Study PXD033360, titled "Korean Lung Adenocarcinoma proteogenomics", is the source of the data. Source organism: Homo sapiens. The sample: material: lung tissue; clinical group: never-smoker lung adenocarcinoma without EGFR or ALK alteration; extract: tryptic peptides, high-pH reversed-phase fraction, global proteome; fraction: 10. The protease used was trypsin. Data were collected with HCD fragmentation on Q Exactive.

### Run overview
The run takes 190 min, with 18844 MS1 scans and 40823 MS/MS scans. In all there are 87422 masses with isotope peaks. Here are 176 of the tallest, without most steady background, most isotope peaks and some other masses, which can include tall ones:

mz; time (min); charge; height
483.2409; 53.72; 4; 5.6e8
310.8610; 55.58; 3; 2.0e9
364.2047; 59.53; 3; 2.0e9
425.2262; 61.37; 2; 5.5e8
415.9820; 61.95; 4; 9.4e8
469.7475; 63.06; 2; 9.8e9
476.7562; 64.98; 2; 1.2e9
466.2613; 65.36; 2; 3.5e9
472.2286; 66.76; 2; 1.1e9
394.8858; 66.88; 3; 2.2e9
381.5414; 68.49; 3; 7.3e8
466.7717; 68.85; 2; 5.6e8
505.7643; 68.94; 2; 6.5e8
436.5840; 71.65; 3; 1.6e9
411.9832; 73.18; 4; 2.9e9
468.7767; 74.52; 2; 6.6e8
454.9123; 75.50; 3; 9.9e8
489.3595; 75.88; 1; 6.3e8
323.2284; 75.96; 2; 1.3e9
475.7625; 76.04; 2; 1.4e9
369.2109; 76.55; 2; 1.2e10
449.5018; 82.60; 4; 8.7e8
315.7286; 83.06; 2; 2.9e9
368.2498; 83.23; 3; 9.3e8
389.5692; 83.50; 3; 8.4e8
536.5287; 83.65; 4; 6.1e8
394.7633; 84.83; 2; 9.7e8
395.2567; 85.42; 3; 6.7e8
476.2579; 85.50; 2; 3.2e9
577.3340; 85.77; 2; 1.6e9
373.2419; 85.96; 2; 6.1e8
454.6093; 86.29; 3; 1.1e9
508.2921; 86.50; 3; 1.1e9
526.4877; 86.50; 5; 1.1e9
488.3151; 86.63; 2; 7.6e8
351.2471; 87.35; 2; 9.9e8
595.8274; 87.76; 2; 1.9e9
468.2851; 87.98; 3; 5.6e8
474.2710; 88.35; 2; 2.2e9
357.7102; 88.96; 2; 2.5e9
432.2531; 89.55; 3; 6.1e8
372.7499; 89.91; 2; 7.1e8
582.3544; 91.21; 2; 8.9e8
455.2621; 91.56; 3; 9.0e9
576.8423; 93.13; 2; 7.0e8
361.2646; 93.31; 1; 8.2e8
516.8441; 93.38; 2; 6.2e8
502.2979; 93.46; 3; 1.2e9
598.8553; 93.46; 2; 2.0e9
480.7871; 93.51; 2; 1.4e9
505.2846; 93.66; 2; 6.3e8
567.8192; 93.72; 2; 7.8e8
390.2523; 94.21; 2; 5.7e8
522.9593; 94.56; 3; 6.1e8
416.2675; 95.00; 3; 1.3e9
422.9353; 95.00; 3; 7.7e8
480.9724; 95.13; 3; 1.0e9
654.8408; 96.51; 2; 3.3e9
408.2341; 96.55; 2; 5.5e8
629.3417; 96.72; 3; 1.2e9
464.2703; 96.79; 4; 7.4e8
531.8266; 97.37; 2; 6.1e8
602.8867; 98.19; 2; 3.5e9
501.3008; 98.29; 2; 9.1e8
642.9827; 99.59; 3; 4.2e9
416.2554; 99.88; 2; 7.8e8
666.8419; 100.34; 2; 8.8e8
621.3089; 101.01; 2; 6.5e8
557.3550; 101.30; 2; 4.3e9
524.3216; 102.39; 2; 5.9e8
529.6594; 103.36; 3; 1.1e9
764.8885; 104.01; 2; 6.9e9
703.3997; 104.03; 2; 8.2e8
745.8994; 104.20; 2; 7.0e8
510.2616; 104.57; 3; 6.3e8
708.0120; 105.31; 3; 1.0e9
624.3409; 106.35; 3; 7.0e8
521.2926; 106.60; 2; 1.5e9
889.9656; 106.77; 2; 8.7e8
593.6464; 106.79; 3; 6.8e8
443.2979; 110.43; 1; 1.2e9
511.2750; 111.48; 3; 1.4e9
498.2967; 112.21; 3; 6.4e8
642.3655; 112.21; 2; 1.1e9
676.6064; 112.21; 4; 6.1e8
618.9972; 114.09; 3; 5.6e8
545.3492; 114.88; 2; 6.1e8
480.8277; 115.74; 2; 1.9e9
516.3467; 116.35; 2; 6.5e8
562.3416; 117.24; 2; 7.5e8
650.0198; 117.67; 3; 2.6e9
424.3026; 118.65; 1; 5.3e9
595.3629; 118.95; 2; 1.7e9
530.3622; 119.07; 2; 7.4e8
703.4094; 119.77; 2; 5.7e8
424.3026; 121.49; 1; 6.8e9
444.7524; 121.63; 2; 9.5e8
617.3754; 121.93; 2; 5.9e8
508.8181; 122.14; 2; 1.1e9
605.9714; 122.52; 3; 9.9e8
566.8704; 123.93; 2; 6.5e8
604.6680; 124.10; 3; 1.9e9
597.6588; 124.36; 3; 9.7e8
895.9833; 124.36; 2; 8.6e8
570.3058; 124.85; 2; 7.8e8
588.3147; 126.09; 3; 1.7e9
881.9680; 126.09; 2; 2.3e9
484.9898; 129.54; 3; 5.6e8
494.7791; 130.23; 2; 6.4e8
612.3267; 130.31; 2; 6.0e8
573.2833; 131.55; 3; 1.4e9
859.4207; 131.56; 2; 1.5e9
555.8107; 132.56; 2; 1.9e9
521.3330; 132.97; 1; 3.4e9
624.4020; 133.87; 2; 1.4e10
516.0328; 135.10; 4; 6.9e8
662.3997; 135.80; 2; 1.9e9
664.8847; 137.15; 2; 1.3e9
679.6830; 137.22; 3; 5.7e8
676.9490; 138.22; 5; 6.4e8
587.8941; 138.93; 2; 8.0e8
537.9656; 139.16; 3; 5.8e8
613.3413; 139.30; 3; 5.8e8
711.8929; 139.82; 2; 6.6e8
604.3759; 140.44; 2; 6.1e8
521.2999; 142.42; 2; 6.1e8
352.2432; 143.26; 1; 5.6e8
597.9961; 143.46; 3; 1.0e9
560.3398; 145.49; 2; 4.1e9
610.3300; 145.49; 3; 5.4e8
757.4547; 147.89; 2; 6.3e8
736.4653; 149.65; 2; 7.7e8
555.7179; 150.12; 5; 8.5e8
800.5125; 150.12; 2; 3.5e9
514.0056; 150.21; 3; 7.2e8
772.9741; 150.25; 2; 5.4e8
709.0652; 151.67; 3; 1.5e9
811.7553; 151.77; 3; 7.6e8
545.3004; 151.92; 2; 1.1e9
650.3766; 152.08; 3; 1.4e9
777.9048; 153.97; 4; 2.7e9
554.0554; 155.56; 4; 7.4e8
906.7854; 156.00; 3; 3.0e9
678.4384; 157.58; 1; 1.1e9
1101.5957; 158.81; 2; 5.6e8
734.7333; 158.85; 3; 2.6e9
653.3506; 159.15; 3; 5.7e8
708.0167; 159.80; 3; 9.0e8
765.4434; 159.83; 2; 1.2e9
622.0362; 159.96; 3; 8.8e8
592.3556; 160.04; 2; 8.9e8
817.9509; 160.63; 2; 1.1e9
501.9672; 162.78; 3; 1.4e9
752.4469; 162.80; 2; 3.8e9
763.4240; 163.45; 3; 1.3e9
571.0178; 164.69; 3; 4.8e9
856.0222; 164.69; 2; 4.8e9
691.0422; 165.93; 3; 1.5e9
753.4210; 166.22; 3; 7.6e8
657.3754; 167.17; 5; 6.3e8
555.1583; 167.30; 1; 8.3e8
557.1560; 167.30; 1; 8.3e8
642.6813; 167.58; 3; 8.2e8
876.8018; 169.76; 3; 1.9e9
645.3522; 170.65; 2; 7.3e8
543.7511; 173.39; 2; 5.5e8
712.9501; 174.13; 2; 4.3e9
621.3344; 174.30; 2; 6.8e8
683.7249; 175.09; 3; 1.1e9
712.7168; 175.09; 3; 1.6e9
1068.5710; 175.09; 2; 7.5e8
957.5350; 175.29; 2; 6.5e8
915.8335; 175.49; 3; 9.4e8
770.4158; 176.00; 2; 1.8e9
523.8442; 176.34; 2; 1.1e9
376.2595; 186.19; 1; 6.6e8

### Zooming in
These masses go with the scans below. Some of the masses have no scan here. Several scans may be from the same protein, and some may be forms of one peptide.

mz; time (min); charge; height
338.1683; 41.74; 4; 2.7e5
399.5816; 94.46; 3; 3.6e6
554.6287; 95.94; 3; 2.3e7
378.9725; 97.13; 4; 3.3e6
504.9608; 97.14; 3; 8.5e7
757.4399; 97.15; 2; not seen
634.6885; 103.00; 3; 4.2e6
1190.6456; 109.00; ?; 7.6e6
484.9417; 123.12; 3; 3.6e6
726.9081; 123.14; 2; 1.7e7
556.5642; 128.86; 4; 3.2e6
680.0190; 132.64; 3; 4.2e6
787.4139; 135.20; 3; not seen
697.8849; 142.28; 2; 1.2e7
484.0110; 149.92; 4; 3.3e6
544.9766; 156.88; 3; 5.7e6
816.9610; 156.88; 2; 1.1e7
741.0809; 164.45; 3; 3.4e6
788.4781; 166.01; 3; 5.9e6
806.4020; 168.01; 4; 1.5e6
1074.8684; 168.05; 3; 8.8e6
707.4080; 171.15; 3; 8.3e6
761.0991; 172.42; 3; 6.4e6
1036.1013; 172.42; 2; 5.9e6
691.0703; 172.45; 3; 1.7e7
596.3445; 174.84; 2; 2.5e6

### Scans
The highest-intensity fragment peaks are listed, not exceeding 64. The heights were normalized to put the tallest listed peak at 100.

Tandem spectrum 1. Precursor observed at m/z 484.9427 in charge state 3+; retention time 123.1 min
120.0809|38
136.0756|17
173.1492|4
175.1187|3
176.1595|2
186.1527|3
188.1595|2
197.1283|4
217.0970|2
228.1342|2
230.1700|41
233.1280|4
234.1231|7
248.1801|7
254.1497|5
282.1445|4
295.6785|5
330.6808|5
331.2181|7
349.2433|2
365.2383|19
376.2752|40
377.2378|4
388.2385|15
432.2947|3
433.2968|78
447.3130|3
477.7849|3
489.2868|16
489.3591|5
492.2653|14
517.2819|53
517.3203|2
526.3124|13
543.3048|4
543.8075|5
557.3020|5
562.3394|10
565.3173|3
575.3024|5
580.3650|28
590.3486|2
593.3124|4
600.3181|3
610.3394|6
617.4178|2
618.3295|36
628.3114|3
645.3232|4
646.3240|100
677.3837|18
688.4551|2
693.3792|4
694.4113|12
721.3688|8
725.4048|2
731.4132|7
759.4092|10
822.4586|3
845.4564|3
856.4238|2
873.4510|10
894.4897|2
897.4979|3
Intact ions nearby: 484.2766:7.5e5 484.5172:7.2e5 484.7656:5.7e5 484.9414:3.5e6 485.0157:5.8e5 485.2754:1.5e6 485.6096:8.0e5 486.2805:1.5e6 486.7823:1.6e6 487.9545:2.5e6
Interpretation: [TMT6plex]-TGEEINFGK[TMT6plex]
Match confidence: very strong, 99%
Not ruled out: -
From: Double-strand break repair protein MRE11 (MRE11, P49959)
Labelled peaks:
  120.0809 immonium F
  228.1342 IN internal
  230.1700 intact tag
  331.2181 b(1)+
  376.2752 y(1)+
  388.2385 b(2)+
  433.2968 y(2)+
  489.2868 a(3)+
  517.2819 b(3)+
  580.3650 y(3)+
  618.3295 a(4)+
  628.3114 b(4)-H2O+
  646.3240 b(4)+
  677.3837 y(4)-NH3+
  694.4113 y(4)+
  731.4132 a(5)+
  759.4092 b(5)+
  845.4564 a(6)+
  856.4238 b(6)-NH3+
  873.4510 b(6)+

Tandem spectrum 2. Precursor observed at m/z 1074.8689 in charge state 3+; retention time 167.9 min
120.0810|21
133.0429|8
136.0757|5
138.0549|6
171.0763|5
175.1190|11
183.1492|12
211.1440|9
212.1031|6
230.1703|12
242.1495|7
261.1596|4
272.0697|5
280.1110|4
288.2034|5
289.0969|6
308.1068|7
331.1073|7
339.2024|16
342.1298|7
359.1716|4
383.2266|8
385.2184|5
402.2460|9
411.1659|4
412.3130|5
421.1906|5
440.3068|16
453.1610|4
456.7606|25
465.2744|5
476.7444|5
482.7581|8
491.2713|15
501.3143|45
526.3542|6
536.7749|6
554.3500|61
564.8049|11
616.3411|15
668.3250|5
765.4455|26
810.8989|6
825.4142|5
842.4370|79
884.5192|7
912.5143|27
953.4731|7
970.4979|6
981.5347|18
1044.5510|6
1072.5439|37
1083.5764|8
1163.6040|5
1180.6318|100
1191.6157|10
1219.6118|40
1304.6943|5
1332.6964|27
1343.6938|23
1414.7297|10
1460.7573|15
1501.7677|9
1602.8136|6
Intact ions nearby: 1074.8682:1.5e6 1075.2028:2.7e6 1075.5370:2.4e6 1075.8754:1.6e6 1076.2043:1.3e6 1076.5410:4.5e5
Interpretation: [TMT6plex]-PLNPNFC[Carbamidomethyl]FLQC[Carbamidomethyl]TSAYPLQPEDVNLR
Match confidence: very strong, 99%
Not ruled out: -
From: N-acetylneuraminate-9-phosphate synthase (NANS, Q9NR45)
Labelled peaks:
  120.0810 immonium F
  133.0429 immonium C(cam)
  136.0757 immonium Y
  175.1190 y(1)+
  183.1492 PL-CO internal
  211.1440 PL internal
  212.1031 NP internal
  230.1703 intact tag
  242.1495 LQ internal
  261.1596 FL internal
  280.1110 FC[Carbamidomethyl]-CO internal
  288.2034 y(2)+
  289.0969 QC[Carbamidomethyl] internal
  308.1068 FC[Carbamidomethyl] internal
  339.2024 PLQ internal
  342.1298 PED internal
  359.1716 PNF internal
  385.2184 y(3)-NH3+
  402.2460 y(3)+
  412.3130 a(2)+
  421.1906 C[Carbamidomethyl]FL internal
  440.3068 b(2)+
  476.7444 y(8)-H2O++
  501.3143 y(4)+
  526.3542 a(3)+
  554.3500 b(3)+
  616.3411 y(5)+
  668.3250 PEDVNL internal
  765.4455 b(5)+
  825.4142 y(7)-NH3+
  842.4370 y(7)+
  884.5192 a(6)+
  912.5143 b(6)+
  953.4731 y(8)-NH3+
  970.4979 y(8)+
  1044.5510 a(7)+
  1072.5439 b(7)+
  1083.5764 y(9)+
  1163.6040 y(10)-NH3+
  1180.6318 y(10)+
  1191.6157 a(8)+
  1219.6118 b(8)+
  1304.6943 a(9)+
  1332.6964 b(9)+
  1343.6938 y(11)+
  1414.7297 y(12)+
  1460.7573 b(10)+
  1501.7677 y(13)+
  1602.8136 y(14)+

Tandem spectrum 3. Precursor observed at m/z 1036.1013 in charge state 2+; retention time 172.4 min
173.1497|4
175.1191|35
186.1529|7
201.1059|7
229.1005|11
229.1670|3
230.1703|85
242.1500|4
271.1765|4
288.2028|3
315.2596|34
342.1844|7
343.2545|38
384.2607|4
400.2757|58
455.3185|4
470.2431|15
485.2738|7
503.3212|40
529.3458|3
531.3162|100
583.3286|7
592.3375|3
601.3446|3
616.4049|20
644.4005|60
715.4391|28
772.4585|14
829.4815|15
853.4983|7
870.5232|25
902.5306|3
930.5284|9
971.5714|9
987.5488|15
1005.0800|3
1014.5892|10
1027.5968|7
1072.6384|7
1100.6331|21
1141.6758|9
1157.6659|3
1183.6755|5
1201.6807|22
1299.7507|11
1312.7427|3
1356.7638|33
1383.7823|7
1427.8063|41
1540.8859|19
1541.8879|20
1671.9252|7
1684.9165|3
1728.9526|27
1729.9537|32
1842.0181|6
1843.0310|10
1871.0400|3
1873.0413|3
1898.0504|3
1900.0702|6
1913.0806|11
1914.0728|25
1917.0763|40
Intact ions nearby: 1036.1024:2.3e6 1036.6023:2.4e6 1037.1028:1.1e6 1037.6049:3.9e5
Interpretation: [TMT6plex]-LGMIAGGTGITPMLQLIR
Match confidence: very strong, 99%
Not ruled out: -
From: NADH-cytochrome b5 reductase 1 (CYB5R1, Q9UHQ9) (or a close relative)
Labelled peaks:
  175.1191 y(1)+
  201.1059 PM-CO internal
  229.1005 PM internal
  230.1703 intact tag
  242.1500 LQ internal
  271.1765 y(2)-NH3+
  288.2028 y(2)+
  315.2596 a(1)+
  342.1844 PML internal
  343.2545 b(1)+
  384.2607 y(3)-NH3+
  400.2757 b(2)+
  470.2431 PMLQ internal
  503.3212 a(3)+
  529.3458 y(4)+
  531.3162 b(3)+
  583.3286 PMLQL internal
  616.4049 a(4)+
  644.4005 b(4)+
  715.4391 b(5)+
  772.4585 b(6)+
  829.4815 b(7)+
  853.4983 y(7)-NH3+
  870.5232 y(7)+
  902.5306 a(8)+
  930.5284 b(8)+
  971.5714 y(8)+
  987.5488 b(9)+
  1027.5968 prec-NH3++
  1072.6384 a(10)+
  1100.6331 b(10)+
  1141.6758 y(10)+
  1183.6755 b(11)-H2O+
  1201.6807 b(11)+
  1299.7507 y(12)+
  1356.7638 y(13)+
  1427.8063 y(14)+
  1540.8859 y(15)+
  1541.8879 y(15)+ isotope
  1671.9252 y(16)+
  1728.9526 y(17)+
  1729.9537 y(17)+ isotope

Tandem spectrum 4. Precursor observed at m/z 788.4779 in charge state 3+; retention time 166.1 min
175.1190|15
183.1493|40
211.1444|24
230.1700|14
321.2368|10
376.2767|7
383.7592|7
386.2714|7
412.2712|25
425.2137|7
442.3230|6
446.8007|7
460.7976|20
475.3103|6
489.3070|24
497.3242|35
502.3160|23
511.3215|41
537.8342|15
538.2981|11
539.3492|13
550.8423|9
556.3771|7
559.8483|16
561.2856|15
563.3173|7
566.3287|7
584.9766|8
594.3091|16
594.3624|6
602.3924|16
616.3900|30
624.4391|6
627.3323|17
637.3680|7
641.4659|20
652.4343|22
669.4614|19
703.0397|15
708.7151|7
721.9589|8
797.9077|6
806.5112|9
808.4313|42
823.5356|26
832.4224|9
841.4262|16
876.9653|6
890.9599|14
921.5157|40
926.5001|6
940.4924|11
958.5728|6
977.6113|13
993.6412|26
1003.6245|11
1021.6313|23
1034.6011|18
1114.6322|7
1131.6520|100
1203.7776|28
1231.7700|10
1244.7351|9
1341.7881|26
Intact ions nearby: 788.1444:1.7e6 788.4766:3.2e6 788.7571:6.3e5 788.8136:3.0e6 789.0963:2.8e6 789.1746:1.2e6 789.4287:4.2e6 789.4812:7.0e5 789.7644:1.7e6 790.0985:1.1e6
Interpretation: [TMT6plex]-RLGIPGPTPLPLLGNVLSYR as its M+1 isotope
Match confidence: very strong, 99%
Not ruled out: -
From: Cytochrome P450 3A5 (CYP3A5, P20815)
Labelled peaks:
  175.1190 y(1)+
  183.1493 IP-CO internal
  211.1444 IP internal
  230.1700 intact tag
  383.7592 b(5)++
  386.2714 b(1)+
  412.2712 b(6)++
  425.2137 y(3)+
  460.7976 b(7)++
  502.3160 b(8)-H2O++
  511.3215 b(8)++
  538.2981 y(4)+
  539.3492 b(3)-NH3+
  550.8423 b(9)-H2O++
  556.3771 b(3)+
  559.8483 b(9)++
  563.3173 PGPTPL internal
  566.3287 y(10)++
  594.3624 PLLGNV internal
  616.3900 b(10)++
  637.3680 y(5)+
  641.4659 a(4)+
  652.4343 b(4)-NH3+
  669.4614 b(4)+
  806.5112 b(14)++
  808.4313 y(7)+
  823.5356 b(6)+
  921.5157 y(8)+
  993.6412 a(8)+
  1003.6245 b(8)-H2O+
  1021.6313 b(8)+
  1034.6011 y(9)+
  1114.6322 y(10)-NH3+
  1131.6520 y(10)+
  1203.7776 a(10)+
  1231.7700 b(10)+
  1244.7351 y(11)+
  1341.7881 y(12)+

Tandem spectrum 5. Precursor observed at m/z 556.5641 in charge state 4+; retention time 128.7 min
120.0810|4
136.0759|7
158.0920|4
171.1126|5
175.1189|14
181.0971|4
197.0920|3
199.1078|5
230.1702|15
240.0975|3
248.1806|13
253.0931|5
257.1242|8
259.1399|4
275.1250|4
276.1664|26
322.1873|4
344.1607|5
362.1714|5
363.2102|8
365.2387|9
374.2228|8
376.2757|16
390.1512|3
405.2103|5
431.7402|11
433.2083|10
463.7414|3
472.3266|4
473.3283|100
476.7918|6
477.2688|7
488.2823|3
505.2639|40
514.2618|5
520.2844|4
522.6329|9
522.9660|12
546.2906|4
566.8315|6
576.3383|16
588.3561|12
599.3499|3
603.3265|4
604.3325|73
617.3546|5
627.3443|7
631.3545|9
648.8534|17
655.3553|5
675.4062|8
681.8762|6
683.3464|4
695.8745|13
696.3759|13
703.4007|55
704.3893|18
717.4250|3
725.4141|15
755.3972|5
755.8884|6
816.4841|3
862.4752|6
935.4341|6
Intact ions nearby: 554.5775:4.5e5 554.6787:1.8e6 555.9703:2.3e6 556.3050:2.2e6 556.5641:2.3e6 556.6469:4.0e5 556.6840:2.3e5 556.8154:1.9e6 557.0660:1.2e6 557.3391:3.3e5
Interpretation: [TMT6plex]-GSMVVIPTYALHHDPK[TMT6plex]
Match confidence: very strong, 99%
Not ruled out: -
From: Cytochrome P450 3A5 (CYP3A5, P20815)
Labelled peaks:
  136.0759 immonium Y
  171.1126 PT-CO internal
  181.0971 PT-H2O internal
  199.1078 PT internal
  230.1702 intact tag
  253.0931 HD internal
  275.1250 HH internal
  322.1873 ALH internal
  344.1607 PTY-H2O internal
  362.1714 PTY internal
  363.2102 y(4)++
  374.2228 b(2)+
  376.2757 y(1)+
  390.1512 HHD internal
  431.7402 y(5)++
  433.2083 PTYA internal
  473.3283 y(2)+
  477.2688 a(3)+
  488.2823 y(6)++
  505.2639 b(3)+
  546.2906 PTYAL internal
  576.3383 a(4)+
  588.3561 y(3)+
  604.3325 b(4)+
  675.4062 a(5)+
  683.3464 PTYALH internal
  695.8745 y(10)-NH3++
  696.3759 y(10)-NH3++ isotope
  703.4007 b(5)+
  704.3893 y(10)++
  725.4141 y(4)+
  816.4841 b(6)+
  862.4752 y(5)+

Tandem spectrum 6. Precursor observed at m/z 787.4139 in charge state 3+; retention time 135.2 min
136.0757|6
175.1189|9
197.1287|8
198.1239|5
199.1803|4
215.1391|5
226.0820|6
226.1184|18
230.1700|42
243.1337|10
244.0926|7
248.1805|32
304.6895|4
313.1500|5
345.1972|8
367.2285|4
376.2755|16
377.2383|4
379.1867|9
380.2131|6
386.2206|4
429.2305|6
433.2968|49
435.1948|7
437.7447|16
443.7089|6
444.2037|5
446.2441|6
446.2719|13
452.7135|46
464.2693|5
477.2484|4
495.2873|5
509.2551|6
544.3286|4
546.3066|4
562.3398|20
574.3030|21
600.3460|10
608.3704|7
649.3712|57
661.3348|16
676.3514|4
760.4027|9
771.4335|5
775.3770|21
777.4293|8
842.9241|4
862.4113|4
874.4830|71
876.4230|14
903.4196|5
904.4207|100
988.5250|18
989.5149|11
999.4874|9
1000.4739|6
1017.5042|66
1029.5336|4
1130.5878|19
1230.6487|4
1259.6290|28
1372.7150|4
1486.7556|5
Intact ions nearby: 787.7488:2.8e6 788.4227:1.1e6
Interpretation: [TMT6plex]-DTQSNELIEINPQSEGK[TMT6plex]
Match confidence: very strong, 99%
Not ruled out: -
From: Collagen alpha-1(XVI) chain (COL16A1, Q07092)
Labelled peaks:
  198.1239 PQ-CO internal
  215.1391 EL-CO internal
  226.0820 NE-H2O internal
  226.1184 PQ internal
  230.1700 intact tag
  243.1337 EL internal
  244.0926 NE internal
  313.1500 PQS internal
  345.1972 b(1)+
  376.2755 y(1)+
  380.2131 y(5)-H2O++
  429.2305 y(6)-NH3++
  433.2968 y(2)+
  437.7447 y(6)++
  446.2441 b(2)+
  544.3286 y(3)-H2O+
  546.3066 a(3)+
  562.3398 y(3)+
  574.3030 b(3)+
  649.3712 y(4)+
  661.3348 b(4)+
  760.4027 y(5)-NH3+
  775.3770 b(5)+
  777.4293 y(5)+
  874.4830 y(6)+
  876.4230 a(6)+
  904.4207 b(6)+
  988.5250 y(7)+
  989.5149 a(7)+
  999.4874 b(7)-H2O+
  1000.4739 b(7)-NH3+
  1017.5042 b(7)+
  1130.5878 b(8)+
  1230.6487 y(9)+
  1259.6290 b(9)+
  1372.7150 b(10)+
  1486.7556 b(11)+

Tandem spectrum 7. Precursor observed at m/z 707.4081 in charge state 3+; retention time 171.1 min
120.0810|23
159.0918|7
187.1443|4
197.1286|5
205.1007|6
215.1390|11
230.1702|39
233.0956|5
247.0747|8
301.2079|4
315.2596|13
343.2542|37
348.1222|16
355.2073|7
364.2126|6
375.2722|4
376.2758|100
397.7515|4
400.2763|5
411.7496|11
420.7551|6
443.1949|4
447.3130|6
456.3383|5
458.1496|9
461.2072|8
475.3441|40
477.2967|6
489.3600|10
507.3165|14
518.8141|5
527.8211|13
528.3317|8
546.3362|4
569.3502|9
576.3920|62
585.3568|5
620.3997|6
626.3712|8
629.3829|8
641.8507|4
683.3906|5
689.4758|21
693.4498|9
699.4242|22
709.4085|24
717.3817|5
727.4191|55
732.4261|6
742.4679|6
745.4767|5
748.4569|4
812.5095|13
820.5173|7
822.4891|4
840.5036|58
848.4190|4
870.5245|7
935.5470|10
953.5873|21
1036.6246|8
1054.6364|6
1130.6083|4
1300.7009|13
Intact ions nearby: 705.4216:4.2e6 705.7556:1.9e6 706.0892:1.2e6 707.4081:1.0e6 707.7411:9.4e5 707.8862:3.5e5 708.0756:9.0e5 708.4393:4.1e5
Interpretation: [TMT6plex]-IPEGTILTMDMLTVK[TMT6plex]
Match confidence: very strong, 99%
Not ruled out: -
From: N-acetylneuraminate-9-phosphate synthase (NANS, Q9NR45)
Labelled peaks:
  187.1443 TI-CO internal
  197.1286 TI-H2O internal
  205.1007 TM-CO internal
  215.1390 TI internal
  230.1702 intact tag
  233.0956 TM internal
  247.0747 MD internal
  315.2596 a(1)+
  343.2542 b(1)+
  348.1222 TMD internal
  376.2758 y(1)+
  461.2072 LTMD internal
  475.3441 y(2)+
  569.3502 b(3)+
  576.3920 y(3)+
  626.3712 b(4)+
  689.4758 y(4)+
  699.4242 a(5)+
  709.4085 b(5)-H2O+
  727.4191 b(5)+
  812.5095 a(6)+
  820.5173 y(5)+
  822.4891 b(6)-H2O+
  840.5036 b(6)+
  935.5470 y(6)+
  953.5873 b(7)+
  1036.6246 b(8)-H2O+
  1054.6364 b(8)+
  1300.7009 b(10)+

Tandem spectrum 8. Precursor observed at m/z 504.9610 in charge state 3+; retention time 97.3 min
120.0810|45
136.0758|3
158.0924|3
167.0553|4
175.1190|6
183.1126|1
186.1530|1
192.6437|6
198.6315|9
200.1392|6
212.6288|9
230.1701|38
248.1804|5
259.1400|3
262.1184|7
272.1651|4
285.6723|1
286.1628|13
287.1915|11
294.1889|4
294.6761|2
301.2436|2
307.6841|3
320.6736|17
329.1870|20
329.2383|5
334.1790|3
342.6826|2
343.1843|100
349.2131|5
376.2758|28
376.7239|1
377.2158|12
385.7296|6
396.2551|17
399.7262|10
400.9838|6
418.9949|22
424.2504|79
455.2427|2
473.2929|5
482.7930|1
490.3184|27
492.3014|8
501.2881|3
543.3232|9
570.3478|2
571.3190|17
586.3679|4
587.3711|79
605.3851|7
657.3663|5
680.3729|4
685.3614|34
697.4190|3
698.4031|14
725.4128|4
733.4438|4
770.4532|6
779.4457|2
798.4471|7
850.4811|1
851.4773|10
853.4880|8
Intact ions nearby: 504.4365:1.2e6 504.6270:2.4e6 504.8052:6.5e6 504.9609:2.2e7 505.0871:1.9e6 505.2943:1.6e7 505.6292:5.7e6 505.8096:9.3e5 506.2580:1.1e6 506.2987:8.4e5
Interpretation: [TMT6plex]-GHFNIQPNK[TMT6plex]
Match confidence: very strong, 99%
Not ruled out: -
From: NADH-cytochrome b5 reductase 1 (CYB5R1, Q9UHQ9)
Labelled peaks:
  120.0810 immonium F
  212.6288 b(2)++
  230.1701 intact tag
  262.1184 FN internal
  285.6723 y(3)-NH3++
  286.1628 b(3)++
  287.1915 b(1)+
  294.1889 y(3)++
  334.1790 b(4)-H2O++
  343.1843 b(4)++
  376.2758 y(1)+
  396.2551 a(2)+
  399.7262 b(5)++
  424.2504 b(2)+
  455.2427 b(6)-NH3++
  473.2929 y(2)-NH3+
  490.3184 y(2)+
  543.3232 a(3)+
  570.3478 y(3)-NH3+
  571.3190 b(3)+
  587.3711 y(3)+
  657.3663 a(4)+
  685.3614 b(4)+
  697.4190 y(4)-H2O+
  698.4031 y(4)-NH3+
  770.4532 a(5)+
  798.4471 b(5)+

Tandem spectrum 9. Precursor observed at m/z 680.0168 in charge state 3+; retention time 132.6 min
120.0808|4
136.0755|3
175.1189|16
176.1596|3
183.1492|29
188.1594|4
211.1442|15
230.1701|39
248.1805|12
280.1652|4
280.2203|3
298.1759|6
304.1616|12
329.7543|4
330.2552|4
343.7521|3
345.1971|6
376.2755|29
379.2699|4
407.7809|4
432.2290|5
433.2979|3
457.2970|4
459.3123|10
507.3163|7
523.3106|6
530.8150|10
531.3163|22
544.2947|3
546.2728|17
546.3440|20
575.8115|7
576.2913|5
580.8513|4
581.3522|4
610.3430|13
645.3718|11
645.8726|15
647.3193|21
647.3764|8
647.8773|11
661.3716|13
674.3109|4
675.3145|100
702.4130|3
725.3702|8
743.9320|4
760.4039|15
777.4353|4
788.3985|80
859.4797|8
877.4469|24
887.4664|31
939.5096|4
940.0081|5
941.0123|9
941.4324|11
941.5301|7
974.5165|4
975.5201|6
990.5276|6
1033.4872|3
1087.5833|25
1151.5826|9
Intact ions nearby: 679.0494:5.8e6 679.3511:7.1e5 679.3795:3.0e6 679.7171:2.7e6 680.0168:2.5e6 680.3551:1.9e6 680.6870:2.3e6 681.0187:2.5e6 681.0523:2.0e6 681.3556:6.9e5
Interpretation: [TMT6plex]-DSNELVPLSEDSM[Oxidation]K[TMT6plex]
Match confidence: very strong, 99%
Not ruled out: -
From: Neutrophil cytosol factor 2 (NCF2, P19878)
Labelled peaks:
  183.1492 PL-CO internal
  211.1442 PL internal
  230.1701 intact tag
  280.1652 PLS-H2O internal
  298.1759 PLS internal
  345.1971 b(1)+
  376.2755 y(1)+
  432.2290 b(2)+
  459.3123 y(2)-CH4SO+
  523.3106 y(2)+
  544.2947 y(8)-CH4SO++
  546.2728 b(3)+
  546.3440 y(3)-CH4SO+
  576.2913 y(8)++
  610.3430 y(3)+
  647.3193 a(4)+
  661.3716 y(4)-CH4SO+
  675.3145 b(4)+
  725.3702 y(4)+
  760.4039 a(5)+
  788.3985 b(5)+
  877.4469 y(6)-CH4SO+
  887.4664 b(6)+
  990.5276 y(7)-CH4SO+
  1087.5833 y(8)-CH4SO+
  1151.5826 y(8)+

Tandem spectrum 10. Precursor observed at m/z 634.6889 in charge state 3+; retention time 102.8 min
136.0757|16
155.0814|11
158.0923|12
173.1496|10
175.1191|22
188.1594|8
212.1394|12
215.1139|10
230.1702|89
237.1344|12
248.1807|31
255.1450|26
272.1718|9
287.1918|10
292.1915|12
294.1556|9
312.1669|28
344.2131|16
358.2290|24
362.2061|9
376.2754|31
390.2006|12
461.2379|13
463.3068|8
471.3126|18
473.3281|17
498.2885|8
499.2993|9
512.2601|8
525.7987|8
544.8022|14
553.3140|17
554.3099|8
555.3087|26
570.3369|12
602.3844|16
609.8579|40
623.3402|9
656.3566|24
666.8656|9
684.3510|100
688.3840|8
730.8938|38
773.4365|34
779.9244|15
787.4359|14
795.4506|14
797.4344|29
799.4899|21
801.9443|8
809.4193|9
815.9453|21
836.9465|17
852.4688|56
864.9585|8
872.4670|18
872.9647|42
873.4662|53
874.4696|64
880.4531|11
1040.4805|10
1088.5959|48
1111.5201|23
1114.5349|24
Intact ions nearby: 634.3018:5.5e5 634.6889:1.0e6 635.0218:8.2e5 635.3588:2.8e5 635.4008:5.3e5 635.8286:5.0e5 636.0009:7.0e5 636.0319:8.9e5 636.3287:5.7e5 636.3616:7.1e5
Interpretation: [TMT6plex]-GGPGGELPRGPQAGLGPR
Match confidence: very strong, 99%
Not ruled out: -
From: a variant or close relative of Eukaryotic translation initiation factor 4 gamma 1 (EIF4G1, Q04637)
Labelled peaks:
  155.0814 GP internal
  158.0923 y(1)-NH3+
  175.1191 y(1)+
  230.1702 intact tag
  255.1450 y(2)-NH3+
  272.1718 y(2)+
  287.1918 b(1)+
  312.1669 y(3)-NH3+
  344.2131 b(2)+
  498.2885 b(4)+
  499.2993 y(5)+
  525.7987 b(9)++
  544.8022 y(11)-NH3++
  553.3140 y(11)++
  554.3099 b(10)++
  555.3087 b(5)+
  570.3369 y(6)+
  609.8579 y(12)++
  656.3566 a(6)+
  666.8656 b(12)++
  684.3510 b(6)+
  730.8938 b(14)++
  779.9244 y(16)++
  787.4359 b(15)++
  795.4506 y(8)+
  797.4344 b(7)+
  815.9453 b(16)++
  852.4688 y(9)+
  1088.5959 y(11)-NH3+

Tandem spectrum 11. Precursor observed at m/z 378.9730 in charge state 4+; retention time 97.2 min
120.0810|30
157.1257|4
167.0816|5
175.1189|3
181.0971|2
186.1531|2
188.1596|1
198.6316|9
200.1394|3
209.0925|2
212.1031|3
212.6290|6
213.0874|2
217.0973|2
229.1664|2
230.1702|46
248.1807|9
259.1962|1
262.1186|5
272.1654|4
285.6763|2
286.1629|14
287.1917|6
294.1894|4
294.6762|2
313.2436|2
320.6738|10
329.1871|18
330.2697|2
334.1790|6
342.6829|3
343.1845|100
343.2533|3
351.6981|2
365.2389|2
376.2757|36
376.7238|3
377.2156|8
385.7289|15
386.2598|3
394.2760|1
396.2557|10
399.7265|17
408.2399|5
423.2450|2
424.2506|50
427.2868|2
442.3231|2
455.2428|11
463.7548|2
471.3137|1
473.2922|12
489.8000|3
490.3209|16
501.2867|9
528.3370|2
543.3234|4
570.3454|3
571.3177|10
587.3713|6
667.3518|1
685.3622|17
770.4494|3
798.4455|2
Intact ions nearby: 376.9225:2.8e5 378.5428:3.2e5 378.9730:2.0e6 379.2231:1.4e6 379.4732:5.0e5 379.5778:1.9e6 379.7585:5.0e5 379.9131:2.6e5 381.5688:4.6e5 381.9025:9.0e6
The same neutral mass as scan 8, in a different charge state and at about the same time. The peaks in common include that scan's b(4)+, b(4)++, b(5)+, b(5)++, y(1)+, y(2)+, y(3)+ and y(3)++.
Interpretation: [TMT6plex]-GHFNIQPNK[TMT6plex]
Match confidence: very strong, 99%
Not ruled out: -
From: NADH-cytochrome b5 reductase 1 (CYB5R1, Q9UHQ9)
Labelled peaks:
  120.0810 immonium F
  212.1031 PN internal
  212.6290 b(2)++
  230.1702 intact tag
  259.1962 a(1)+
  262.1186 FN internal
  285.6763 y(3)-NH3++
  286.1629 b(3)++
  287.1917 b(1)+
  294.1894 y(3)++
  334.1790 b(4)-H2O++
  343.1845 b(4)++
  376.2757 y(1)+
  396.2557 a(2)+
  399.7265 b(5)++
  424.2506 b(2)+
  455.2428 b(6)-NH3++
  463.7548 b(6)++
  473.2922 y(2)-NH3+
  490.3209 y(2)+
  543.3234 a(3)+
  570.3454 y(3)-NH3+
  571.3177 b(3)+
  587.3713 y(3)+
  667.3518 b(4)-H2O+
  685.3622 b(4)+
  770.4494 a(5)+
  798.4455 b(5)+

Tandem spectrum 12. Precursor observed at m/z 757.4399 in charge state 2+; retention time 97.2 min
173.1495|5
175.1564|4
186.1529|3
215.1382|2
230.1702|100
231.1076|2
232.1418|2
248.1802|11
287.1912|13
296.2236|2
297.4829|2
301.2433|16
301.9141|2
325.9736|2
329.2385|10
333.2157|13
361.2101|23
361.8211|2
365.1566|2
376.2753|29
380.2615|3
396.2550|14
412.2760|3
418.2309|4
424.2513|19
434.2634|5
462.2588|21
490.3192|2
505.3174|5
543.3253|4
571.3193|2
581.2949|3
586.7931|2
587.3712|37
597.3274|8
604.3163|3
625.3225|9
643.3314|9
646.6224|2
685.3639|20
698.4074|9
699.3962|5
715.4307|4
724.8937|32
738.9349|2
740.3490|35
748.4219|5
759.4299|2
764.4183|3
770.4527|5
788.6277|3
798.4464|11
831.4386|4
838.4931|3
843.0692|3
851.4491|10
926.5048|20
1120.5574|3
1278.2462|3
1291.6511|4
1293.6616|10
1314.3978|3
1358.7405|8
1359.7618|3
Interpretation: [TMT6plex]-GHFNIQPNK[TMT6plex] as its M+1 isotope
Match confidence: very strong, 99%
Not ruled out: -
From: NADH-cytochrome b5 reductase 1 (CYB5R1, Q9UHQ9)
Labelled peaks:
  230.1702 intact tag
  287.1912 b(1)+
  376.2753 y(1)+
  396.2550 a(2)+
  424.2513 b(2)+
  490.3192 y(2)+
  543.3253 a(3)+
  571.3193 b(3)+
  587.3712 y(3)+
  685.3639 b(4)+
  698.4074 y(4)-NH3+
  715.4307 y(4)+
  748.4219 prec-NH3++
  770.4527 a(5)+
  798.4464 b(5)+
  926.5048 b(6)+

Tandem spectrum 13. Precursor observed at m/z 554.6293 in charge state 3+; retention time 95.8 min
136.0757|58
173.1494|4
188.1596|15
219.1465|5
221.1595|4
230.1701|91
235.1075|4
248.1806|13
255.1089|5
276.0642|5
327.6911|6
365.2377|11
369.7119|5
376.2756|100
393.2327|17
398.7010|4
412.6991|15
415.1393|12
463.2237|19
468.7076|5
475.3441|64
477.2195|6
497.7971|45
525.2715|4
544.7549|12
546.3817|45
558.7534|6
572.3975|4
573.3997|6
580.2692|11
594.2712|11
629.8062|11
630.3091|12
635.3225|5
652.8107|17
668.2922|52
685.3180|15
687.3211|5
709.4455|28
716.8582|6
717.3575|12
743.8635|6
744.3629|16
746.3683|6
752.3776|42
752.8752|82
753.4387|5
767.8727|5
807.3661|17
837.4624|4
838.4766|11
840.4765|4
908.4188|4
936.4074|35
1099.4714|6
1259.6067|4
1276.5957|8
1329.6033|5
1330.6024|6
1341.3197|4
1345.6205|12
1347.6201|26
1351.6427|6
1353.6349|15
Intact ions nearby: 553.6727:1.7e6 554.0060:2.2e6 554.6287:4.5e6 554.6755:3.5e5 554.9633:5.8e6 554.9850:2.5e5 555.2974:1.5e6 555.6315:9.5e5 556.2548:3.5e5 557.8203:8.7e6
Interpretation: [TMT6plex]-YC[Carbamidomethyl]DREYAVK[TMT6plex]
Match confidence: very strong, 99%
Not ruled out: -
From: Extracellular matrix protein 1 (ECM1, Q16610)
Labelled peaks:
  136.0757 immonium Y
  230.1701 intact tag
  235.1075 YA internal
  276.0642 C[Carbamidomethyl]D internal
  365.2377 a(1)+
  376.2756 y(1)+
  393.2327 b(1)+
  412.6991 b(4)++
  468.7076 b(5)-NH3++
  475.3441 y(2)+
  477.2195 b(5)++
  497.7971 y(6)++
  525.2715 a(2)+
  546.3817 y(3)+
  558.7534 b(6)++
  594.2712 b(7)++
  635.3225 y(8)++
  668.2922 b(3)+
  709.4455 y(4)+
  807.3661 b(4)-NH3+
  936.4074 b(5)-NH3+
  1099.4714 b(6)-NH3+

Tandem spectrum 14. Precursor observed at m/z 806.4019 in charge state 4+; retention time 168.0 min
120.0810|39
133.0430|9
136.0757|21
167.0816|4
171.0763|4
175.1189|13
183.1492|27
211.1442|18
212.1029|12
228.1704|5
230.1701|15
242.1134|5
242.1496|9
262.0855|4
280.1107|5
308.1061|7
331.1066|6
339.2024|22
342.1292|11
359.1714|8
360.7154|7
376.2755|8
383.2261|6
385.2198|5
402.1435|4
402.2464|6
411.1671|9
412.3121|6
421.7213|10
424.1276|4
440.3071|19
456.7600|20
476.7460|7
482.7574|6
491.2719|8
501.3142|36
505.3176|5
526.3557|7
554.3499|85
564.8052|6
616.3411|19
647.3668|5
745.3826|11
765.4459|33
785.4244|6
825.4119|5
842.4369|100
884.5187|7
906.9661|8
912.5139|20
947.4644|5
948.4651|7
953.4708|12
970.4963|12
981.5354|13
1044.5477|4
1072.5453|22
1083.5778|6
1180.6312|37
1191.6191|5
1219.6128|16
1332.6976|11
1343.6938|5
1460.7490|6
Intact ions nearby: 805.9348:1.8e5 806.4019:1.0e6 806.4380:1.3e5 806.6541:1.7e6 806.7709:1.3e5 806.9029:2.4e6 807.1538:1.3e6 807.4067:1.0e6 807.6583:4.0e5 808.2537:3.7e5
Same neutral mass as scan 2, at another charge and at about the same time. The peaks in common include scan 2's y(3)+, y(4)+, y(5)+, y(7)+, y(8)+, y(9)+, y(10)+ and y(11)+.
Interpretation: [TMT6plex]-PLNPNFC[Carbamidomethyl]FLQC[Carbamidomethyl]TSAYPLQPEDVNLR
Match confidence: very strong, 99%
Not ruled out: -
From: N-acetylneuraminate-9-phosphate synthase (NANS, Q9NR45)
Labelled peaks:
  120.0810 immonium F
  133.0430 immonium C(cam)
  136.0757 immonium Y
  175.1189 y(1)+
  183.1492 PL-CO internal
  211.1442 PL internal
  212.1029 NP internal
  230.1701 intact tag
  242.1496 LQ internal
  262.0855 C[Carbamidomethyl]T internal
  280.1107 FC[Carbamidomethyl]-CO internal
  308.1061 FC[Carbamidomethyl] internal
  339.2024 PLQ internal
  342.1292 PED internal
  359.1714 PNF internal
  385.2198 y(3)-NH3+
  402.2464 y(3)+
  412.3121 a(2)+
  421.7213 y(7)++
  440.3071 b(2)+
  476.7460 y(8)-H2O++
  501.3142 y(4)+
  526.3557 a(3)+
  554.3499 b(3)+
  616.3411 y(5)+
  745.3826 y(6)+
  765.4459 b(5)+
  825.4119 y(7)-NH3+
  842.4369 y(7)+
  884.5187 a(6)+
  912.5139 b(6)+
  953.4708 y(8)-NH3+
  970.4963 y(8)+
  1044.5477 a(7)+
  1072.5453 b(7)+
  1083.5778 y(9)+
  1180.6312 y(10)+
  1191.6191 a(8)+
  1219.6128 b(8)+
  1332.6976 b(9)+
  1343.6938 y(11)+
  1460.7490 b(10)+

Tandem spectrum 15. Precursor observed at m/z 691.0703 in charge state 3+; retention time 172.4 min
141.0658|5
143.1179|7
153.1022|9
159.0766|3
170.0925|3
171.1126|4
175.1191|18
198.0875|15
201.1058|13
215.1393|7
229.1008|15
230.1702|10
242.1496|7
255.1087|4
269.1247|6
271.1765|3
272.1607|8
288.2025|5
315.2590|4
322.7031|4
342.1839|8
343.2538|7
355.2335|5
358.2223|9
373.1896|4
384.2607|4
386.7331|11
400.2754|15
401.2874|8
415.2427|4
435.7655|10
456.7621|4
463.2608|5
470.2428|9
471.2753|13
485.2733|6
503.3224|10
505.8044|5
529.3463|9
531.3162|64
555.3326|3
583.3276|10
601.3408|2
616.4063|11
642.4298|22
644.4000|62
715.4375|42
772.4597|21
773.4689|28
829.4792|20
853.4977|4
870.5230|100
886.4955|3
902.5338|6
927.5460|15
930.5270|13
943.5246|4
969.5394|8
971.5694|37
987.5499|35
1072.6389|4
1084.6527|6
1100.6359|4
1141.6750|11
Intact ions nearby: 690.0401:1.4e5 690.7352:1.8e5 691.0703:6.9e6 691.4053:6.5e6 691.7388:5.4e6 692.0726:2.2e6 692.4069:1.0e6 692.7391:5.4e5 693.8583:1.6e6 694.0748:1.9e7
The same neutral mass as scan 3, at another charge and at about the same time. Recurring here: scan 3's b(9)+, b(10)+, y(1)+, y(2)+, y(4)+, y(7)+, y(8)+ and y(10)+.
Interpretation: [TMT6plex]-LGMIAGGTGITPMLQLIR
Match confidence: very strong, 99%
Not ruled out: -
From: NADH-cytochrome b5 reductase 1 (CYB5R1, Q9UHQ9) (or a close relative)
Labelled peaks:
  141.0658 GT-H2O internal
  143.1179 GI-CO internal
  159.0766 GT internal
  171.1126 GI internal
  175.1191 y(1)+
  201.1058 PM-CO internal
  215.1393 IT internal
  229.1008 PM internal
  230.1702 intact tag
  242.1496 LQ internal
  271.1765 y(2)-NH3+
  272.1607 TGI internal
  288.2025 y(2)+
  315.2590 a(1)+
  342.1839 PML internal
  343.2538 b(1)+
  355.2335 LQL internal
  373.1896 MLQ internal
  384.2607 y(3)-NH3+
  400.2754 b(2)+
  401.2874 y(3)+
  435.7655 y(7)++
  470.2428 PMLQ internal
  503.3224 a(3)+
  529.3463 y(4)+
  531.3162 b(3)+
  583.3276 PMLQL internal
  616.4063 a(4)+
  642.4298 y(5)+
  644.4000 b(4)+
  715.4375 b(5)+
  772.4597 b(6)+
  773.4689 y(6)+
  829.4792 b(7)+
  853.4977 y(7)-NH3+
  870.5230 y(7)+
  902.5338 a(8)+
  930.5270 b(8)+
  969.5394 b(9)-H2O+
  971.5694 y(8)+
  987.5499 b(9)+
  1072.6389 a(10)+
  1084.6527 y(9)+
  1100.6359 b(10)+
  1141.6750 y(10)+

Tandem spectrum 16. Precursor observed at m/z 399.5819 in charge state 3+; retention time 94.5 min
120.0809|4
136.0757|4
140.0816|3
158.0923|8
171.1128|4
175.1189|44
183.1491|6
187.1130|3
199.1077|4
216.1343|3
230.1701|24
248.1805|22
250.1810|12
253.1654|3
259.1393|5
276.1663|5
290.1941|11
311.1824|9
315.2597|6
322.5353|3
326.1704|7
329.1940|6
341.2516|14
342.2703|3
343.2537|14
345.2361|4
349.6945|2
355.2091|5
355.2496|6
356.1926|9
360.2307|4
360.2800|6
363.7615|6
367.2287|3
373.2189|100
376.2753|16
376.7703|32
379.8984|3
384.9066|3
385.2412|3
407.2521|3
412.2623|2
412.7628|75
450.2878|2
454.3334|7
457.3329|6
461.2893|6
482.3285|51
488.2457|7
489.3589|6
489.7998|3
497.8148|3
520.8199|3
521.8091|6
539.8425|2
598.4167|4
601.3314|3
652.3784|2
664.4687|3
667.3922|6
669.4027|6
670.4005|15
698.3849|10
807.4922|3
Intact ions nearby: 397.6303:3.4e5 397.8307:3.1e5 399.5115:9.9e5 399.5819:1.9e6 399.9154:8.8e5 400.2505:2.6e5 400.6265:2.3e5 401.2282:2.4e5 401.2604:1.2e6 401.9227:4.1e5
Interpretation: [TMT6plex]-LRPLDPTR
Match confidence: very strong, 99%
Not ruled out: -
From: Eukaryotic translation initiation factor 4 gamma 1 (EIF4G1, Q04637)
Labelled peaks:
  158.0923 y(1)-NH3+
  171.1128 PT-CO internal
  175.1189 y(1)+
  187.1130 y(3)++
  199.1077 PT internal
  230.1701 intact tag
  250.1810 b(2)++
  259.1393 y(2)-NH3+
  276.1663 y(2)+
  290.1941 b(3)-NH3++
  315.2597 a(1)+
  326.1704 PLD internal
  343.2537 b(1)+
  349.6945 y(6)++
  355.2091 y(3)-H2O+
  355.2496 b(4)++
  356.1926 y(3)-NH3+
  373.2189 y(3)+
  412.7628 b(5)++
  461.2893 b(6)++
  482.3285 b(2)-NH3+
  488.2457 y(4)+
  601.3314 y(5)+
  698.3849 y(6)+
  807.4922 b(5)-NH3+

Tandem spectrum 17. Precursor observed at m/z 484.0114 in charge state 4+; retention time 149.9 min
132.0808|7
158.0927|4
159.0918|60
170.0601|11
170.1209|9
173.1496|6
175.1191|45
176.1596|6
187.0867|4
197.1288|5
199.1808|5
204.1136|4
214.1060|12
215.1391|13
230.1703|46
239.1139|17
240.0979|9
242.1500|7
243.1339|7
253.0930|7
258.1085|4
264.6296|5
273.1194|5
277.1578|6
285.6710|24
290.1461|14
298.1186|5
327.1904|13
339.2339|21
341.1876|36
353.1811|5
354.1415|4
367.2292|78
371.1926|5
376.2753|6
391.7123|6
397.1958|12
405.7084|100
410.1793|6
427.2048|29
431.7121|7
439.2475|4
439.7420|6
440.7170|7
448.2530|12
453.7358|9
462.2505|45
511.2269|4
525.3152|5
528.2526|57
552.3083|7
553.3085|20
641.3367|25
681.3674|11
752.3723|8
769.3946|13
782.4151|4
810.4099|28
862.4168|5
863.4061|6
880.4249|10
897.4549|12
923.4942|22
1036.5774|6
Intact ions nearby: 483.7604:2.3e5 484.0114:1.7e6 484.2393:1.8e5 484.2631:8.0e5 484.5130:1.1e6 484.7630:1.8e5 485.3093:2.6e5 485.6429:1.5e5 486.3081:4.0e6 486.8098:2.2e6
Interpretation: [TMT6plex]-HWQELIQQLTHDR
Match confidence: very strong, 99%
Not ruled out: -
From: Lysosomal-trafficking regulator (LYST, Q99698)
Labelled peaks:
  158.0927 y(1)-NH3+
  159.0918 immonium W
  175.1191 y(1)+
  197.1288 LT-H2O internal
  214.1060 y(3)++
  215.1391 LT internal
  230.1703 intact tag
  239.1139 TH internal
  240.0979 QE-H2O internal
  242.1500 IQ internal
  243.1339 EL internal
  253.0930 HD internal
  258.1085 QE internal
  264.6296 y(4)++
  273.1194 y(2)-NH3+
  277.1578 b(2)++
  290.1461 y(2)+
  339.2339 a(1)+
  341.1876 b(3)++
  353.1811 QEL-H2O internal
  354.1415 THD internal
  367.2292 b(1)+
  371.1926 QEL internal
  397.1958 b(4)-NH3++
  405.7084 b(4)++
  410.1793 y(3)-NH3+
  427.2048 y(3)+
  440.7170 y(7)-NH3++
  453.7358 b(5)-NH3++
  462.2505 b(5)++
  511.2269 y(4)-NH3+
  525.3152 a(2)+
  528.2526 y(4)+
  553.3085 b(2)+
  641.3367 y(5)+
  681.3674 b(3)+
  752.3723 y(6)-NH3+
  769.3946 y(6)+
  782.4151 a(4)+
  810.4099 b(4)+
  880.4249 y(7)-NH3+
  897.4549 y(7)+
  923.4942 b(5)+
  1036.5774 b(6)+

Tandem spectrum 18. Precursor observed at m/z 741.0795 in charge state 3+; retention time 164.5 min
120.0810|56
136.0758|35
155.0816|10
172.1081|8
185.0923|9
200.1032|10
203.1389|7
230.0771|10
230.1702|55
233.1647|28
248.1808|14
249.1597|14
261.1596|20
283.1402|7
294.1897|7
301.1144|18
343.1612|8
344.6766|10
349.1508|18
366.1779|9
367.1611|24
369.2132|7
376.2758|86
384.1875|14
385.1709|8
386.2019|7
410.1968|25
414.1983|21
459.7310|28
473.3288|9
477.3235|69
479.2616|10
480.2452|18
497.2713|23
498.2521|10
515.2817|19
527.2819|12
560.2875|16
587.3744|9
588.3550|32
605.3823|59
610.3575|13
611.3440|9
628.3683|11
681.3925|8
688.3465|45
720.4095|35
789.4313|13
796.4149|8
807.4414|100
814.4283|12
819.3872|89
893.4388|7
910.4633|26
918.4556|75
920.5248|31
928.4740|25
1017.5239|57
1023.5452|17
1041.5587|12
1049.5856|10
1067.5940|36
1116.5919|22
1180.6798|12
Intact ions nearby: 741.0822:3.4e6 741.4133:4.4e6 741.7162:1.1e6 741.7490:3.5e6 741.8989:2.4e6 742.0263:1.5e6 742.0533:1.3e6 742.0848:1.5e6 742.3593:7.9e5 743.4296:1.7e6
Interpretation: QATTIIADNIIFLSDQTK[TMT6plex]
Match confidence: very strong, 99%
Not ruled out: -
From: Single-stranded DNA-binding protein, mitochondrial (SSBP1, Q04837)
Labelled peaks:
  120.0810 immonium F
  172.1081 a(2)+
  200.1032 b(2)+
  230.0771 DN internal
  230.1702 intact tag
  233.1647 IF-CO internal
  261.1596 IF internal
  283.1402 b(3)-H2O+
  294.1897 y(3)-H2O++
  301.1144 ADN internal
  343.1612 DNI internal
  376.2758 y(1)+
  384.1875 b(4)-H2O+
  385.1709 b(4)-NH3+
  414.1983 IADN internal
  477.3235 y(2)+
  497.2713 b(5)-H2O+
  498.2521 b(5)-NH3+
  515.2817 b(5)+
  587.3744 y(3)-H2O+
  588.3550 y(3)-NH3+
  605.3823 y(3)+
  610.3575 b(6)-H2O+
  611.3440 b(6)-NH3+
  628.3683 b(6)+
  681.3925 b(7)-H2O+
  720.4095 y(4)+
  789.4313 y(5)-H2O+
  796.4149 b(8)-H2O+
  807.4414 y(5)+
  814.4283 b(8)+
  910.4633 b(9)-H2O+
  920.5248 y(6)+
  928.4740 b(9)+
  1023.5452 b(10)-H2O+
  1041.5587 b(10)+
  1049.5856 y(7)-H2O+
  1067.5940 y(7)+
  1180.6798 y(8)+

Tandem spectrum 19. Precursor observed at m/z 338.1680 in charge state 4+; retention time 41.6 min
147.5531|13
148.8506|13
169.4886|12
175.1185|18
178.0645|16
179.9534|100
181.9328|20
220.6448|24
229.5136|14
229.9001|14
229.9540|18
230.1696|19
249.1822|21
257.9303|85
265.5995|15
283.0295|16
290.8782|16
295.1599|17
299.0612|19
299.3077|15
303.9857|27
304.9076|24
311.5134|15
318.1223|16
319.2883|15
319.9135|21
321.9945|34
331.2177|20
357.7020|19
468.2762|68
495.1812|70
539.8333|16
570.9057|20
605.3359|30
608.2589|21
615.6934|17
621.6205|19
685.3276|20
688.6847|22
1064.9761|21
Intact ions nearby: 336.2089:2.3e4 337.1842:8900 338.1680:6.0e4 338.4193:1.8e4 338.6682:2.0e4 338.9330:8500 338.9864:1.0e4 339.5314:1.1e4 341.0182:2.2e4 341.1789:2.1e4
Interpretation: [TMT6plex]-THHHLC[Carbamidomethyl]C[Carbamidomethyl]R
Match confidence: very strong, 99%
Not ruled out: -
From: Extracellular matrix protein 1 (ECM1, Q16610)
Labelled peaks:
  175.1185 y(1)+
  230.1696 intact tag
  318.1223 y(2)-NH3+
  331.2177 b(1)+
  468.2762 b(2)+
  495.1812 y(3)+
  605.3359 b(3)+
  608.2589 y(4)+

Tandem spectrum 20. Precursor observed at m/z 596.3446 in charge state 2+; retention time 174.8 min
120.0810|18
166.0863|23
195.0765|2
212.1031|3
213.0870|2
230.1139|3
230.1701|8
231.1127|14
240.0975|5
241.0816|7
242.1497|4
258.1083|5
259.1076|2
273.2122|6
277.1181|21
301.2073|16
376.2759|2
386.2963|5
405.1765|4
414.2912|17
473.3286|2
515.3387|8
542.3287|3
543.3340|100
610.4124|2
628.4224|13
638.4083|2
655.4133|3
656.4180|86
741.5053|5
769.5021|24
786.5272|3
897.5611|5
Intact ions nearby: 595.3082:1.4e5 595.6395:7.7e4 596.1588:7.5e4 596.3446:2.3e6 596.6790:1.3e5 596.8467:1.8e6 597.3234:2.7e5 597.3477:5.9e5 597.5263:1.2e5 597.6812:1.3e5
Interpretation: [TMT6plex]-AIELLQEF
Match confidence: very strong, 99%
Not ruled out: -
From: Signal recognition particle subunit SRP72 (SRP72, O76094)
Labelled peaks:
  120.0810 immonium F
  166.0863 y(1)+
  230.1139 QE-CO internal
  230.1701 intact tag
  240.0975 QE-H2O internal
  242.1497 LQ internal
  258.1083 QE internal
  273.2122 a(1)+
  277.1181 y(2)-H2O+
  301.2073 b(1)+
  386.2963 a(2)+
  405.1765 y(3)-H2O+
  414.2912 b(2)+
  515.3387 a(3)+
  543.3340 b(3)+
  628.4224 a(4)+
  638.4083 b(4)-H2O+
  656.4180 b(4)+
  741.5053 a(5)+
  769.5021 b(5)+
  897.5611 b(6)+

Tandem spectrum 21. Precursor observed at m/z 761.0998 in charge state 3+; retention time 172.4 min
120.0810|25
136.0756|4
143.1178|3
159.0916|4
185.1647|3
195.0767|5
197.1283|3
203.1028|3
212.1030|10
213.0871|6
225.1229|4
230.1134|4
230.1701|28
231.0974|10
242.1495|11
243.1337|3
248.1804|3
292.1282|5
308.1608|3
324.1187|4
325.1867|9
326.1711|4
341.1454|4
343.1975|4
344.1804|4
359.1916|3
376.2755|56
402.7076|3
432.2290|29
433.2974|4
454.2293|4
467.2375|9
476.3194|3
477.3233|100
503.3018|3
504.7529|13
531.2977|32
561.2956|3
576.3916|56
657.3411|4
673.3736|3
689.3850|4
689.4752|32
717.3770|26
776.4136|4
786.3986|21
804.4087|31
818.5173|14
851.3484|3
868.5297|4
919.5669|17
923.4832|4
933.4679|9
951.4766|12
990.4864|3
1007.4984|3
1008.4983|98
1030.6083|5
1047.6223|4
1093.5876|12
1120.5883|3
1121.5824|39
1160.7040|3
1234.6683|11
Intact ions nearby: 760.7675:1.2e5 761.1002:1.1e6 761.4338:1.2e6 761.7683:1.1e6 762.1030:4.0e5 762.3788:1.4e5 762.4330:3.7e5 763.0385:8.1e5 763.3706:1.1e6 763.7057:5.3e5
Interpretation: [TMT6plex]-SDVWSFGILQTELVTK[TMT6plex]
Match confidence: very strong, 99%
Not ruled out: -
From: Tyrosine-protein kinase Yes (YES1, P07947)
Labelled peaks:
  120.0810 immonium F
  159.0916 immonium W
  203.1028 TE-CO internal
  212.1030 QT-H2O internal
  213.0871 TE-H2O internal
  225.1229 EL-H2O internal
  230.1134 QT internal
  230.1701 intact tag
  231.0974 TE internal
  242.1495 LQ internal
  243.1337 EL internal
  292.1282 SFG internal
  325.1867 LQT-H2O internal
  326.1711 TEL-H2O internal
  343.1975 LQT internal
  344.1804 TEL internal
  376.2755 y(1)+
  432.2290 b(2)+
  477.3233 y(2)+
  503.3018 a(3)+
  531.2977 b(3)+
  576.3916 y(3)+
  689.3850 a(4)+
  689.4752 y(4)+
  717.3770 b(4)+
  776.4136 a(5)+
  786.3986 b(5)-H2O+
  804.4087 b(5)+
  818.5173 y(5)+
  919.5669 y(6)+
  923.4832 a(6)+
  933.4679 b(6)-H2O+
  951.4766 b(6)+
  990.4864 b(7)-H2O+
  1008.4983 b(7)+
  1047.6223 y(7)+
  1093.5876 a(8)+
  1121.5824 b(8)+
  1160.7040 y(8)+
  1234.6683 b(9)+

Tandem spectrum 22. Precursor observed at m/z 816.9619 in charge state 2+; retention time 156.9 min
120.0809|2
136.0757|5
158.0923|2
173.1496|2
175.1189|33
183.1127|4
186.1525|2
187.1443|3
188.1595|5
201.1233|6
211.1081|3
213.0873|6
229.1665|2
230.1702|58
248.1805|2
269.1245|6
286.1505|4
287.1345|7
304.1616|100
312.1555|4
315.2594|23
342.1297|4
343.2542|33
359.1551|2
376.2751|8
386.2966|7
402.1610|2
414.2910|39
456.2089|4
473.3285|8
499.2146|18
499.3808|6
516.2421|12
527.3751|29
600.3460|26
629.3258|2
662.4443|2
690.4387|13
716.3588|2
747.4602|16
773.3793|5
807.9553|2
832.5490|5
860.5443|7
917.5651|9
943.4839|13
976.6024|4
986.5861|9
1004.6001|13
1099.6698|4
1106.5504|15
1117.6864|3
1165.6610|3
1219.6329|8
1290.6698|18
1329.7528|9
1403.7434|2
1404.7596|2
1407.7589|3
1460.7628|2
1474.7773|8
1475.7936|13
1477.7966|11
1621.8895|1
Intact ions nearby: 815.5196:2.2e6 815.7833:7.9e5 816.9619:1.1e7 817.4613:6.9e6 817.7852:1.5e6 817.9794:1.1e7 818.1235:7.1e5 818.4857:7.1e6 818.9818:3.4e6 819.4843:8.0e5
Interpretation: [TMT6plex]-IALYGLGSIPDER
Match confidence: very strong, 99%
Not ruled out: -
From: Double-strand break repair protein MRE11 (MRE11, P49959)
Labelled peaks:
  136.0757 immonium Y
  158.0923 y(1)-NH3+
  175.1189 y(1)+
  183.1127 SI-H2O internal
  201.1233 SI internal
  213.0873 PD internal
  230.1702 intact tag
  286.1505 y(2)-H2O+
  287.1345 y(2)-NH3+
  304.1616 y(2)+
  315.2594 a(1)+
  342.1297 PDE internal
  343.2542 b(1)+
  386.2966 a(2)+
  402.1610 y(3)-NH3+
  414.2910 b(2)+
  499.2146 y(4)-NH3+
  499.3808 a(3)+
  516.2421 y(4)+
  527.3751 b(3)+
  629.3258 y(5)+
  662.4443 a(4)+
  690.4387 b(4)+
  716.3588 y(6)+
  747.4602 b(5)+
  773.3793 y(7)+
  807.9553 prec-H2O++
  832.5490 a(6)+
  860.5443 b(6)+
  917.5651 b(7)+
  943.4839 y(9)+
  976.6024 a(8)+
  986.5861 b(8)-H2O+
  1004.6001 b(8)+
  1099.6698 b(9)-H2O+
  1106.5504 y(10)+
  1117.6864 b(9)+
  1219.6329 y(11)+
  1290.6698 y(12)+
  1329.7528 b(11)+

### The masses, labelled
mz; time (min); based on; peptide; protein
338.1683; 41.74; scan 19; [TMT6plex]-THHHLC[Carbamidomethyl]C[Carbamidomethyl]R; ECM1
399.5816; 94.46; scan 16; [TMT6plex]-LRPLDPTR; EIF4G1
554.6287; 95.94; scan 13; [TMT6plex]-YC[Carbamidomethyl]DREYAVK[TMT6plex]; ECM1
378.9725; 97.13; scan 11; [TMT6plex]-GHFNIQPNK[TMT6plex]; CYB5R1
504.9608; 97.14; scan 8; [TMT6plex]-GHFNIQPNK[TMT6plex]; CYB5R1
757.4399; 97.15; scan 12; [TMT6plex]-GHFNIQPNK[TMT6plex] as its M+1 isotope; CYB5R1
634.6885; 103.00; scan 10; [TMT6plex]-GGPGGELPRGPQAGLGPR; a variant or close relative of EIF4G1
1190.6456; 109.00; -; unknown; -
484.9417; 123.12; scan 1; [TMT6plex]-TGEEINFGK[TMT6plex]; MRE11
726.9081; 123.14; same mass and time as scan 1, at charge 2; [TMT6plex]-TGEEINFGK[TMT6plex]; MRE11
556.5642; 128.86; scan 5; [TMT6plex]-GSMVVIPTYALHHDPK[TMT6plex]; CYP3A5
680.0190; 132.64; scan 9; [TMT6plex]-DSNELVPLSEDSM[Oxidation]K[TMT6plex]; NCF2
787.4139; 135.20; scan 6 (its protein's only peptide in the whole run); [TMT6plex]-DTQSNELIEINPQSEGK[TMT6plex]; COL16A1 (rests on one peptide)
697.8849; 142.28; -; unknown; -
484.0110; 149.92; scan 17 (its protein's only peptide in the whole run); [TMT6plex]-HWQELIQQLTHDR; LYST (rests on one peptide)
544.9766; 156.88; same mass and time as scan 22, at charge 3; [TMT6plex]-IALYGLGSIPDER; MRE11
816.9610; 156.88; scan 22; [TMT6plex]-IALYGLGSIPDER; MRE11
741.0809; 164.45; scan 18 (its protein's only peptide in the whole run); QATTIIADNIIFLSDQTK[TMT6plex]; SSBP1 (rests on one peptide)
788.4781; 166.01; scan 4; [TMT6plex]-RLGIPGPTPLPLLGNVLSYR as its M+1 isotope; CYP3A5
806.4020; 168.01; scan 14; [TMT6plex]-PLNPNFC[Carbamidomethyl]FLQC[Carbamidomethyl]TSAYPLQPEDVNLR; NANS
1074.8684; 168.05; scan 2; [TMT6plex]-PLNPNFC[Carbamidomethyl]FLQC[Carbamidomethyl]TSAYPLQPEDVNLR; NANS
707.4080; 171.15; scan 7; [TMT6plex]-IPEGTILTMDMLTVK[TMT6plex]; NANS
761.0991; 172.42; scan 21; [TMT6plex]-SDVWSFGILQTELVTK[TMT6plex]; YES1
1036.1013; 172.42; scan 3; [TMT6plex]-LGMIAGGTGITPMLQLIR; CYB5R1 (or a close relative)
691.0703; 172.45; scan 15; [TMT6plex]-LGMIAGGTGITPMLQLIR; CYB5R1 (or a close relative)
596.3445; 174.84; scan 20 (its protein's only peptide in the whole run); [TMT6plex]-AIELLQEF; SRP72 (rests on one peptide)

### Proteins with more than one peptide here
- Scans 1 and 22: 2 peptides of Double-strand break repair protein MRE11 (MRE11, P49959). These scans cover residues 176-188 and 408-416 of its 708 residues.
- Scans 2, 7 and 14: 2 peptides of N-acetylneuraminate-9-phosphate synthase (NANS, Q9NR45). These scans cover residues 174-198 and 301-315 of its 359 residues.
- Scans 3, 8, 11, 12 and 15: 2 peptides of NADH-cytochrome b5 reductase 1 (CYB5R1, Q9UHQ9). These scans cover residues 159-167 and 179-196 of its 305 residues. 1 of the peptides could also come from a close relative.
- Scans 4 and 5: 2 peptides of Cytochrome P450 3A5 (CYP3A5, P20815). These scans cover residues 35-54 and 391-406 of its 502 residues.
- Scans 10 and 16: 2 peptides of Eukaryotic translation initiation factor 4 gamma 1 (EIF4G1, Q04637) or of its close relatives.
- Scans 13 and 19: 2 peptides of Extracellular matrix protein 1 (ECM1, Q16610). These scans cover residues 369-385 of its 540 residues.